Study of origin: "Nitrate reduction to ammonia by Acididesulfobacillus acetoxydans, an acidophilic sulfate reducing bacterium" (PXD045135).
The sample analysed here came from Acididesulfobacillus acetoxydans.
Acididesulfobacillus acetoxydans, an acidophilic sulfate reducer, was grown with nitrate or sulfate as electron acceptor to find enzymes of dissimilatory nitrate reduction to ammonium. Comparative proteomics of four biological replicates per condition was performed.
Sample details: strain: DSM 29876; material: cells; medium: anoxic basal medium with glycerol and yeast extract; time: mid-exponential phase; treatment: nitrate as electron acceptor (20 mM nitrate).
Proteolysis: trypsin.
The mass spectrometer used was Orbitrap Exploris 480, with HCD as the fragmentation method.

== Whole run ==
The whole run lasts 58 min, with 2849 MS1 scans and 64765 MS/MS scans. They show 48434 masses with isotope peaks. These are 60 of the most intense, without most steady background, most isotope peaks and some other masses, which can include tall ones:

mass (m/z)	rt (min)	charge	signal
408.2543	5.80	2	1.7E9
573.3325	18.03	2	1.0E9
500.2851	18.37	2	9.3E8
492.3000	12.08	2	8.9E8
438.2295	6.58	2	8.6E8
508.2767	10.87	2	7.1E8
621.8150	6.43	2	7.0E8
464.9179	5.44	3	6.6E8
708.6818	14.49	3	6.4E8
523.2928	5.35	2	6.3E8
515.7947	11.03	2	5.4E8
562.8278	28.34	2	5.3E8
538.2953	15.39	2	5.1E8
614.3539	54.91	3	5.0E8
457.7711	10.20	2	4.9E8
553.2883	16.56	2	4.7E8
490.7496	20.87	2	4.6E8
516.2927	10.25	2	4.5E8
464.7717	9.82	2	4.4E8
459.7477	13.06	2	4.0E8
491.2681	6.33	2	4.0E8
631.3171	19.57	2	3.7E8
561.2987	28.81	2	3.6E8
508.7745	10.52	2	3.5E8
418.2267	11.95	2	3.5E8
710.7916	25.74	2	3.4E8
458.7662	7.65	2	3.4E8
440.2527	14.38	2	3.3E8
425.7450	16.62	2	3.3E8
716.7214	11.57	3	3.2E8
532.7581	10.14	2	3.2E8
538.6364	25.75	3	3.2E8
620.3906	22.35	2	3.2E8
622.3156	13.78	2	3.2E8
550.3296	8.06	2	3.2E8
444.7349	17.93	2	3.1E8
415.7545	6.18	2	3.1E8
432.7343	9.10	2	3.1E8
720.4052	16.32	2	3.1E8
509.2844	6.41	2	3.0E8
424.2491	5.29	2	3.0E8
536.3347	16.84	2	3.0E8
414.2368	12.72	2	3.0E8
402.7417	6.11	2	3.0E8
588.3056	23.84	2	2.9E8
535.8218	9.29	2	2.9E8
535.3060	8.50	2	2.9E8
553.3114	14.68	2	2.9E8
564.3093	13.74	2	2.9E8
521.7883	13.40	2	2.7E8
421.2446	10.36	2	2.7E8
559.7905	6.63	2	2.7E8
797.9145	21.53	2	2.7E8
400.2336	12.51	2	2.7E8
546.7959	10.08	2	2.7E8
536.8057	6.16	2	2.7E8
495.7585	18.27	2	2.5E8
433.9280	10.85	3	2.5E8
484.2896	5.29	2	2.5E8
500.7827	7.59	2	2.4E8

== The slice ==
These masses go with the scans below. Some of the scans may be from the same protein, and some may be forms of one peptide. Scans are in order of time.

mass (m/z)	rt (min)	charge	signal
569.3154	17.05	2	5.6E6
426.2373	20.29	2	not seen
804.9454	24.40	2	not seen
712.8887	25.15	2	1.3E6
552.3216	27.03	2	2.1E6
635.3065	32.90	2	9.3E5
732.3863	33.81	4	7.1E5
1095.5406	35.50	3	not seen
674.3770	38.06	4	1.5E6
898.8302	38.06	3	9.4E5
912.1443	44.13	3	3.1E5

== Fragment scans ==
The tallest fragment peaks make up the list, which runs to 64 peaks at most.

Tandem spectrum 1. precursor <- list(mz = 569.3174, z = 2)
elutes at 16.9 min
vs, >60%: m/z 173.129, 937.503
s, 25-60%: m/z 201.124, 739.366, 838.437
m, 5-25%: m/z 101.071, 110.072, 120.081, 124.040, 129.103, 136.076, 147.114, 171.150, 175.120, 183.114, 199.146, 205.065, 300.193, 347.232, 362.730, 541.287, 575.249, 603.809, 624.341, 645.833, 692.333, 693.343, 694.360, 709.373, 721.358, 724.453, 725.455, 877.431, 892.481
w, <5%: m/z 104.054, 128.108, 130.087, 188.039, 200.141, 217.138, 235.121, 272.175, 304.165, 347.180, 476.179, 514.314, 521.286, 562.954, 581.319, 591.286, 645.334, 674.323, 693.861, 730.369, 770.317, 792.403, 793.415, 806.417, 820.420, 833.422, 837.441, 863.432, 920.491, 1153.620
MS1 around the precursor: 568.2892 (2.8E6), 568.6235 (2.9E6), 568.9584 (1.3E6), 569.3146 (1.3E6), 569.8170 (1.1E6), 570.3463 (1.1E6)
Fragment assignments:
m/z 147.114: y1 +K
m/z 347.232: y3 +TV
m/z 624.341: y5 +NY
m/z 739.366: y6 +D
m/z 838.437: y7 +V
m/z 937.503: y8 +V
m/z 201.124: b2 +TV
m/z 300.193: b3 +V
m/z 129.103: y1-H2O
m/z 130.087: y1-NH3
m/z 304.165: y5-NH3^2
m/z 721.358: y6-H2O
m/z 820.420: y7-H2O
m/z 920.491: y8-NH3
m/z 183.114: b2-H2O
m/z 173.129: a2
m/z 171.150: int. VV-CO
m/z 199.146: int. VV
m/z 136.076: Imm-Y
Sequence: TVVVDNYTVK
Estimated confidence: high, 99%
Protein: Glutathione-binding protein GsiB (DEACI_1382, A0A8S0WN53)

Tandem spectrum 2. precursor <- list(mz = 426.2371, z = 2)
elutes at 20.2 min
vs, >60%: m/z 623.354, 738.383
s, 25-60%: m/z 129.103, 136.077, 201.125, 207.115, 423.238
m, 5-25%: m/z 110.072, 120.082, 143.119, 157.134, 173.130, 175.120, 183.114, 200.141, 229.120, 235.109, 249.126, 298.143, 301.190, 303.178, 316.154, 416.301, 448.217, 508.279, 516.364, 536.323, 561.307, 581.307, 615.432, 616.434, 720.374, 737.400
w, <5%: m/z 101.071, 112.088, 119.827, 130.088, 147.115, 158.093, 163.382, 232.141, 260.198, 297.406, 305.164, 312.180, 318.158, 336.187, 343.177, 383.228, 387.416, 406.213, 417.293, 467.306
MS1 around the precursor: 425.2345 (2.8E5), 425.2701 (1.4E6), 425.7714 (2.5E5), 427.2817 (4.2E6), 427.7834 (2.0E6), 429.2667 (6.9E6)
Fragment assignments:
m/z 175.120: y1 +R
m/z 423.238: y3 +TF
m/z 536.323: y4 +I
m/z 623.354: y5 +S
m/z 312.180: y5^2
m/z 738.383: y6 +D
m/z 229.120: b2 +LD
m/z 316.154: b3 +S
m/z 158.093: y1-NH3
m/z 305.164: y2-NH3
m/z 406.213: y3-NH3
m/z 303.178: y5-H2O^2
m/z 720.374: y6-H2O
m/z 298.143: b3-H2O
m/z 201.125: a2
m/z 249.126: int. TF
m/z 112.088: Imm-R-NH3
m/z 120.082: Imm-F
Sequence: LDSITFR
Estimated confidence: high, 99%
Protein: Glutathione-binding protein GsiB (DEACI_1382, A0A8S0WN53)

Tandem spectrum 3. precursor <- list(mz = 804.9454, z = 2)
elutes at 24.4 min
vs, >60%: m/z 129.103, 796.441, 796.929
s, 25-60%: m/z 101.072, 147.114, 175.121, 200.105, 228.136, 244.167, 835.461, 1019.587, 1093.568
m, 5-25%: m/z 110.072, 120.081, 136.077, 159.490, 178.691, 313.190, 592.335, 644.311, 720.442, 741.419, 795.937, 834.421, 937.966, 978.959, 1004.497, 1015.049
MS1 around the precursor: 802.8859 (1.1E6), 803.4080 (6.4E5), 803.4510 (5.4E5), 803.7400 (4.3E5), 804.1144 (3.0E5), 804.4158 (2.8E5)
Fragment assignments:
m/z 147.114: y1 +K
m/z 592.335: y5
m/z 720.442: y6 +K
m/z 835.461: y7 +D
m/z 1019.587: y9 +AI
m/z 200.105: b2 +QA
m/z 313.190: b3 +L
m/z 129.103: y1-H2O
m/z 644.311: b6-NH3
m/z 101.072: a1
m/z 795.937: p-H2O^2
m/z 796.441: p-NH3^2
m/z 228.136: int. LN
m/z 120.081: Imm-F
m/z 136.077: Imm-Y
Sequence: QALNYAIDKNAFIK
Estimated confidence: high, 99%
Protein: Glutathione-binding protein GsiB (DEACI_1382, A0A8S0WN53)

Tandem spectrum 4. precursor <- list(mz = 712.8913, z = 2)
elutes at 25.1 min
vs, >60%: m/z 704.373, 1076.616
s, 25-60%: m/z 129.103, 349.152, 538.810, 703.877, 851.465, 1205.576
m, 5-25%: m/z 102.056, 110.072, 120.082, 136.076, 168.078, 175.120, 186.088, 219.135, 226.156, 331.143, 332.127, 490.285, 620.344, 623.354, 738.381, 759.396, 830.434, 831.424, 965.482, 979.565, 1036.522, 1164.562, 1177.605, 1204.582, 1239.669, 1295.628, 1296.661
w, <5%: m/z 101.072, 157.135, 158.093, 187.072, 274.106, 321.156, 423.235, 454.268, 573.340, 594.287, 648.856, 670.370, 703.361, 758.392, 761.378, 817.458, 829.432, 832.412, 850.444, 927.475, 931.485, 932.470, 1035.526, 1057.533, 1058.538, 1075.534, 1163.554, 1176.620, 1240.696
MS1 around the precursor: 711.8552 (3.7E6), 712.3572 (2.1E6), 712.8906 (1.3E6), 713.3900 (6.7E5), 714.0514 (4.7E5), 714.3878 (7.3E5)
Compared with scan 2, this peptide measures about 573.31 Da heavier. Recurring here: scan 2's y1, y3, y5 and y6.
Fragment assignments:
m/z 175.120: y1 +R
m/z 423.235: y3 +TF
m/z 623.354: y5 +SI
m/z 738.381: y6 +D
m/z 851.465: y7 +L
m/z 979.565: y8 +K
m/z 490.285: y8^2
m/z 1076.616: y9 +P
m/z 538.810: y9^2
m/z 1239.669: y10 +Y
m/z 620.344: y10^2
m/z 648.856: y11^2 +G
m/z 186.088: b2 +QG
m/z 349.152: b3 +Y
m/z 168.078: b2-H2O
m/z 331.143: b3-H2O
m/z 332.127: b3-NH3
m/z 101.072: a1
m/z 158.093: a2
m/z 321.156: a3
m/z 703.877: p-H2O^2
m/z 704.373: p-NH3^2
m/z 226.156: int. PK
m/z 454.268: int. PKLD
m/z 120.082: Imm-F
m/z 136.076: Imm-Y
Sequence: QGYPKLDSITFR
Estimated confidence: fairly high, 90%
Protein: Glutathione-binding protein GsiB (DEACI_1382, A0A8S0WN53)

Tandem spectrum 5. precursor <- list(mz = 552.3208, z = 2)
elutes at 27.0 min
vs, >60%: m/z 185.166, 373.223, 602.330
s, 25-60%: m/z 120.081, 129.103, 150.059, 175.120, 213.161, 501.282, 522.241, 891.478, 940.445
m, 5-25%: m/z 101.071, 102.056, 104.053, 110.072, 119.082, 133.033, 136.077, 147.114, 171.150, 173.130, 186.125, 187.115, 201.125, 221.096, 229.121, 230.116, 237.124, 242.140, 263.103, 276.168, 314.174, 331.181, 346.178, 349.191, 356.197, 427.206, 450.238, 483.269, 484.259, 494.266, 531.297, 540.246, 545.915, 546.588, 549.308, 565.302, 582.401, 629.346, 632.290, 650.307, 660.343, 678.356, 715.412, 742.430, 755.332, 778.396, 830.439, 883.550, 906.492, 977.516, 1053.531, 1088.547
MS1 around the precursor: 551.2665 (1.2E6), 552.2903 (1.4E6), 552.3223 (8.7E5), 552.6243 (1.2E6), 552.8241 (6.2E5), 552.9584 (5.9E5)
Fragment assignments:
m/z 150.059: y1 +M
m/z 221.096: y2 +A
m/z 522.241: y5 +PFG
m/z 650.307: y6 +Q
m/z 778.396: y7 +K
m/z 891.478: y8 +L
m/z 213.161: b2 +VI
m/z 582.401: b5 +LKQ
m/z 883.550: b8 +PFG
m/z 185.166: a2
m/z 501.282: int. KQPF
m/z 101.071: Imm-Q
m/z 104.053: Imm-M
m/z 120.081: Imm-F
Sequence: VILKQPFGAM
Estimated confidence: high, 99%
Protein: Glutathione-binding protein GsiB (DEACI_1382, A0A8S0WN53)

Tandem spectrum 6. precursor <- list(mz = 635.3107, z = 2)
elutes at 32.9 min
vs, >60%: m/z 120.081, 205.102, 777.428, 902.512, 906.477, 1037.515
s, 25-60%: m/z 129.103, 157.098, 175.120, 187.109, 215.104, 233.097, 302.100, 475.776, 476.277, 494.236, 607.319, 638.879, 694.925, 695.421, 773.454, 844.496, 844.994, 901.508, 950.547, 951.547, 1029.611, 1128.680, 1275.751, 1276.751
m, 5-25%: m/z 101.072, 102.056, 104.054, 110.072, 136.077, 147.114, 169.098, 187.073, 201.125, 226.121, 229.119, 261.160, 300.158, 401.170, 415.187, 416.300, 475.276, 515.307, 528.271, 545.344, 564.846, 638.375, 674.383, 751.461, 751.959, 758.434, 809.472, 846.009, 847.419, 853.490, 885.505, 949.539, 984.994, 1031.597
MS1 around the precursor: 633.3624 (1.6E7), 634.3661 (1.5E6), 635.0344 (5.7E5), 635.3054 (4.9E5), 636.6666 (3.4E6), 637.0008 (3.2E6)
Fragment assignments:
m/z 175.120: y1 +R
m/z 494.236: y4 +GFD
m/z 607.319: y5 +I
m/z 777.428: y7 +GL
m/z 906.477: y8 +E
m/z 1037.515: y9 +M
m/z 233.097: b2 +TM
m/z 205.102: a2
m/z 300.158: int. EGL
m/z 102.056: Imm-E
m/z 104.054: Imm-M
m/z 120.081: Imm-F
Sequence: TMMEGLIGFDR
Estimated confidence: fairly high, 90%
Protein: Glutathione-binding protein GsiB (DEACI_1382, A0A8S0WN53)
Probably co-isolated: VDADILFVKQVEEKIR/3 at m/z 634.69, with b2 215.104, b4 401.170, y3 416.300, y4 545.344, y5 674.383, y6 773.454, y8 1029.611, y9 1128.680, y10 1275.751

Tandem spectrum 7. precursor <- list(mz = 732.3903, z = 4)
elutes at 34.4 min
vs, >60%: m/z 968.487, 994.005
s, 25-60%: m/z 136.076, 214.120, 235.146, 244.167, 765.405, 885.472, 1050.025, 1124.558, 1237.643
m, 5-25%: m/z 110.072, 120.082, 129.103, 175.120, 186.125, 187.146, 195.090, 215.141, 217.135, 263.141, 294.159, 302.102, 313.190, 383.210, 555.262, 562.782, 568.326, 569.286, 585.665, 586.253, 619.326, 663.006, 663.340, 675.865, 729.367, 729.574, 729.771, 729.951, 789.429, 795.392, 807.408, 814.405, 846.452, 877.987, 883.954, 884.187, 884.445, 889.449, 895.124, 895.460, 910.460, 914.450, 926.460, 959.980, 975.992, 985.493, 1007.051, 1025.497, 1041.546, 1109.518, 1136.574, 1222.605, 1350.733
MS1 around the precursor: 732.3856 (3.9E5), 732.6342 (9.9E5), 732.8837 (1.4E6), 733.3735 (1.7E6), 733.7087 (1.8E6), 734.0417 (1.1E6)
Fragment assignments:
m/z 244.167: y2 +PK
m/z 1007.051: y18^2
m/z 195.090: b2 +HG
m/z 294.159: b3 +V
m/z 914.450: b9
m/z 895.124: b25^3
m/z 129.103: y1-H2O
m/z 795.392: b8-H2O
m/z 110.072: Imm-H
m/z 120.082: Imm-F
m/z 895.460: b25^3+i
Sequence: HGVIFSDGTPFNAEAVKVNIDRLSDPK
Estimated confidence: low, 60%
Protein: Glutathione-binding protein GsiB (DEACI_1382, A0A8S0WN53), if the peptide is right
Probably co-isolated: VYDENNLLIVDNFMNKTR/3 at m/z 733.38, with y1 175.120, b2 263.141, y7 910.460, y8 1025.497, y9 1124.558, y10 1237.643, y11 1350.733

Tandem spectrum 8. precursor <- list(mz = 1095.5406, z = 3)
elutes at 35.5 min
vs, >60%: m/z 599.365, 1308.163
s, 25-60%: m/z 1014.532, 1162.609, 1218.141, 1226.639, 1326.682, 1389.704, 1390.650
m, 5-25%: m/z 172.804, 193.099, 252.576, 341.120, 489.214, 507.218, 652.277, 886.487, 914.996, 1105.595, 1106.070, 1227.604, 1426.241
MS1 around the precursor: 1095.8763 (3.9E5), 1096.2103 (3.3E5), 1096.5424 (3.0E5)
Fragment assignments:
m/z 599.365: y5
m/z 886.487: y8 +TAD
m/z 1014.532: y9 +Q
m/z 1105.595: y20^2
m/z 1162.609: y21^2 +N
m/z 1226.639: y22^2 +Q
m/z 1308.163: y23^2 +Y
m/z 1389.704: y24^2 +Y
m/z 507.218: b5
m/z 1218.141: y22-NH3^2
m/z 489.214: b5-H2O
m/z 652.277: b6-H2O
m/z 193.099: a2
Sequence: GYNTAYYQNSVVNNEIQQAIQTADPAQRK
Estimated confidence: fairly high, 90%
Protein: Glutathione-binding protein GsiB (DEACI_1382, A0A8S0WN53)

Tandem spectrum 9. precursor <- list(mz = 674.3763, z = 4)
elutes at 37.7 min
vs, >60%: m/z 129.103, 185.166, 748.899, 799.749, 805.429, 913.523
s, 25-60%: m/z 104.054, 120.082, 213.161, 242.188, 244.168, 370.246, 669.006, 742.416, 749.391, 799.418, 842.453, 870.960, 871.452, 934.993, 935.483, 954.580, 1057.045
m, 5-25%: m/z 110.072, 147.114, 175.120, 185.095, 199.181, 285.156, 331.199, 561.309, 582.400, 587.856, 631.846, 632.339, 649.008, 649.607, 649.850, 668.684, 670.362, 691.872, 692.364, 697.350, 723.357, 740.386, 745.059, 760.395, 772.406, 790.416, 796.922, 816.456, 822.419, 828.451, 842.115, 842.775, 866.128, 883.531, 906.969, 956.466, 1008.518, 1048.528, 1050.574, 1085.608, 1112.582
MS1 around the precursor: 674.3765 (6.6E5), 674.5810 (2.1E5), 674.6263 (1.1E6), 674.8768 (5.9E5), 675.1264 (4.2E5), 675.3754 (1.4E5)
Against scan 5, the neutral mass is about 1590.85 Da heavier. Shared peaks include that scan's b2, b5 and b8.
Fragment assignments:
m/z 147.114: y1 +K
m/z 244.168: y2 +P
m/z 331.199: y3 +S
m/z 561.309: y5 +MV
m/z 816.456: y8 +AAL
m/z 913.523: y9 +P
m/z 1050.574: y10 +H
m/z 691.872: y13^2 +NFA
m/z 748.899: y14^2 +N
m/z 805.429: y15^2 +L
m/z 870.960: y16^2 +M
m/z 934.993: y18^2 +GA
m/z 1008.518: y19^2 +F
m/z 1057.045: y20^2 +P
m/z 790.416: y22^3 +KQ
m/z 649.607: y24^4 +IL
m/z 213.161: b2 +VI
m/z 582.400: b5 +LKQ
m/z 883.531: b8 +PFG
m/z 954.580: b9 +A
m/z 1085.608: b10 +M
m/z 129.103: y1-H2O
m/z 740.386: y14-NH3^2
m/z 796.922: y15-NH3^2
m/z 1048.528: y20-NH3^2
m/z 185.166: a2
m/z 185.095: int. SP
m/z 242.188: int. LK
m/z 370.246: int. LKQ
m/z 104.054: Imm-M
m/z 110.072: Imm-H
m/z 120.082: Imm-F
Sequence: VILKQPFGAMLNNFAHPAALMVSPK
Estimated confidence: high, 99%
Protein: Glutathione-binding protein GsiB (DEACI_1382, A0A8S0WN53)

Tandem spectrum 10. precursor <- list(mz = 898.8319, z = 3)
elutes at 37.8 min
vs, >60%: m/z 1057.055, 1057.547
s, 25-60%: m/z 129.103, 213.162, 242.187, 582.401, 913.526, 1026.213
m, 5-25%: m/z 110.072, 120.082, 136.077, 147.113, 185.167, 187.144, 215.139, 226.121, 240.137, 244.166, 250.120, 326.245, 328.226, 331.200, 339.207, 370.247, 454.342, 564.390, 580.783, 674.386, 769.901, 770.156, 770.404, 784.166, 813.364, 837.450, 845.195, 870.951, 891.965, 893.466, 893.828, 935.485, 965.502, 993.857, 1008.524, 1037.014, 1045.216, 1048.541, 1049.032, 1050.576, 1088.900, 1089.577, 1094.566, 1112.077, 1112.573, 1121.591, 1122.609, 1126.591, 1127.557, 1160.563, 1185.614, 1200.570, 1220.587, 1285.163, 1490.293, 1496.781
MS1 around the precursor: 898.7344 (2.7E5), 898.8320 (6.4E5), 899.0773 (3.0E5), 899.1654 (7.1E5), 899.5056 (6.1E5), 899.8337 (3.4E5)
Same neutral mass as scan 9, in a different charge state and at about the same time. Recurring here: scan 9's y1, y2, y3, y9, y10, y16^2, y19^2 and y20^2.
Fragment assignments:
m/z 147.113: y1 +K
m/z 244.166: y2 +P
m/z 331.200: y3 +S
m/z 674.386: y6 +LMV
m/z 913.526: y9 +PAA
m/z 1050.576: y10 +H
m/z 1496.781: y14
m/z 870.951: y16^2 +ML
m/z 1008.524: y19^2 +FGA
m/z 1057.055: y20^2 +P
m/z 213.162: b2 +VI
m/z 326.245: b3 +L
m/z 454.342: b4 +K
m/z 582.401: b5 +Q
m/z 129.103: y1-H2O
m/z 1048.541: y20-NH3^2
m/z 1112.077: y21-H2O^2
m/z 1112.573: y21-NH3^2
m/z 564.390: b5-H2O
m/z 185.167: a2
m/z 240.137: int. PAA
m/z 370.247: int. LKQ
m/z 110.072: Imm-H
m/z 120.082: Imm-F
Sequence: VILKQPFGAMLNNFAHPAALMVSPK
Estimated confidence: high, 99%
Protein: Glutathione-binding protein GsiB (DEACI_1382, A0A8S0WN53)

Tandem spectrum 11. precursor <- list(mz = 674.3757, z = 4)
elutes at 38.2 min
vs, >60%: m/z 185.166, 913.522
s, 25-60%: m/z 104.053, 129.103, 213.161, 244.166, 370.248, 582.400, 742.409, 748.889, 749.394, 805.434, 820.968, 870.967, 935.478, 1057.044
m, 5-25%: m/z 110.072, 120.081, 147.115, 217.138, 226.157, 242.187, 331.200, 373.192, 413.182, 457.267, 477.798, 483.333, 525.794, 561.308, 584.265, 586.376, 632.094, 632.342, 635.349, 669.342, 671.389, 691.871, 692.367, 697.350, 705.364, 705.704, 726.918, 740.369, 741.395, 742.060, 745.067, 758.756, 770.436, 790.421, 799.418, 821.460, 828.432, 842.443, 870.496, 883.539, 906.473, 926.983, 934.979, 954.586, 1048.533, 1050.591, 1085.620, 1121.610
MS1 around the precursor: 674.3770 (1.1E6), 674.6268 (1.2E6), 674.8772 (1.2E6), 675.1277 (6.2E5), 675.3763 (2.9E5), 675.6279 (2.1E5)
Same neutral mass as scan 10, in a different charge state and at about the same time. The peaks in common include scan 10's b5, y1, y2, y3, y9, y10, y16^2 and y20^2.
Fragment assignments:
m/z 147.115: y1 +K
m/z 244.166: y2 +P
m/z 331.200: y3 +S
m/z 561.308: y5 +MV
m/z 913.522: y9
m/z 457.267: y9^2
m/z 1050.591: y10 +H
m/z 525.794: y10^2
m/z 1121.610: y11 +A
m/z 691.871: y13^2 +NF
m/z 748.889: y14^2 +N
m/z 805.434: y15^2 +L
m/z 870.967: y16^2 +M
m/z 906.473: y17^2 +A
m/z 934.979: y18^2 +G
m/z 1057.044: y20^2 +PF
m/z 790.421: y22^3 +KQ
m/z 213.161: b2 +VI
m/z 582.400: b5 +LKQ
m/z 883.539: b8 +PFG
m/z 954.586: b9 +A
m/z 477.798: b9^2
m/z 1085.620: b10 +M
m/z 129.103: y1-H2O
m/z 226.157: y2-H2O
m/z 740.369: y14-NH3^2
m/z 1048.533: y20-NH3^2
m/z 185.166: a2
m/z 242.187: int. LK
m/z 370.248: int. LKQ
m/z 373.192: int. GAML
m/z 483.333: int. ILKQ
m/z 104.053: Imm-M
m/z 110.072: Imm-H
m/z 120.081: Imm-F
m/z 692.367: y13^2+i
m/z 749.394: y14^2+i
m/z 935.478: y18^2+i
Sequence: VILKQPFGAMLNNFAHPAALMVSPK
Estimated confidence: high, 99%
Protein: Glutathione-binding protein GsiB (DEACI_1382, A0A8S0WN53)

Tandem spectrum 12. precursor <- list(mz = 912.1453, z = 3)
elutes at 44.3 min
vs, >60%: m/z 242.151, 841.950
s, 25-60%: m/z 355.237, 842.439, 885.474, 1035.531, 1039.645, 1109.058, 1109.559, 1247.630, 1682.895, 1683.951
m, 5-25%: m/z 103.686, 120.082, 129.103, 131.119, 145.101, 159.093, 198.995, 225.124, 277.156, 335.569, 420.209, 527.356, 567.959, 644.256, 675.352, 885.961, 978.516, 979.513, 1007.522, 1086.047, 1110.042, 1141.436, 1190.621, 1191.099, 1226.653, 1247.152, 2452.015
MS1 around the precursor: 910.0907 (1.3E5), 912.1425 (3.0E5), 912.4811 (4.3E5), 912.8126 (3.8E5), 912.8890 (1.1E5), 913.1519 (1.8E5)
Fragment assignments:
m/z 527.356: y5
m/z 1039.645: y9
m/z 1682.895: y16
m/z 841.950: y16^2
m/z 885.474: y17^2 +S
m/z 978.516: y18^2 +W
m/z 1035.531: y20^2 +GG
m/z 1109.058: y21^2 +F
m/z 1247.152: y23^2 +LY
m/z 242.151: b2 +IQ
m/z 355.237: b3 +L
m/z 129.103: y1-H2O
m/z 225.124: b2-NH3
m/z 277.156: int. LY
m/z 120.082: Imm-F
m/z 159.093: Imm-W
m/z 1109.559: y21^2+i
Sequence: IQLYFGGWSPSTGDADWGIRPLLGK
Estimated confidence: fairly high, 90%
Protein: Glutathione-binding protein GsiB (DEACI_1382, A0A8S0WN53)

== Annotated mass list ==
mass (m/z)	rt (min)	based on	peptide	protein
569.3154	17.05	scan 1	TVVVDNYTVK	Glutathione-binding protein GsiB (A0A8S0WN53)
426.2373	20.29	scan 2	LDSITFR	Glutathione-binding protein GsiB (A0A8S0WN53)
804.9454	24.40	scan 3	QALNYAIDKNAFIK	Glutathione-binding protein GsiB (A0A8S0WN53)
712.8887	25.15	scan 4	QGYPKLDSITFR	Glutathione-binding protein GsiB (A0A8S0WN53)
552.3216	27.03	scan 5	VILKQPFGAM	Glutathione-binding protein GsiB (A0A8S0WN53)
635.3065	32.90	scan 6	TMMEGLIGFDR	Glutathione-binding protein GsiB (A0A8S0WN53)
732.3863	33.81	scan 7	HGVIFSDGTPFNAEAVKVNIDRLSDPK (uncertain)	Glutathione-binding protein GsiB (A0A8S0WN53), if the peptide is right
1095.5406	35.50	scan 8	GYNTAYYQNSVVNNEIQQAIQTADPAQRK	Glutathione-binding protein GsiB (A0A8S0WN53)
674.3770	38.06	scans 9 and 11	VILKQPFGAMLNNFAHPAALMVSPK	Glutathione-binding protein GsiB (A0A8S0WN53)
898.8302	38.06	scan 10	VILKQPFGAMLNNFAHPAALMVSPK	Glutathione-binding protein GsiB (A0A8S0WN53)
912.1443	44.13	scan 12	IQLYFGGWSPSTGDADWGIRPLLGK	Glutathione-binding protein GsiB (A0A8S0WN53)

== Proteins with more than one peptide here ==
- Scans 1, 2, 3, 4, 5, 6, 8, 9, 10, 11 and 12: 9 peptides of Glutathione-binding protein GsiB (DEACI_1382, A0A8S0WN53). These scans cover residues 70-80, 148-182, 223-234, 300-313, 415-439 and 446-474 of its 526 residues. Scan 7 may belong here too.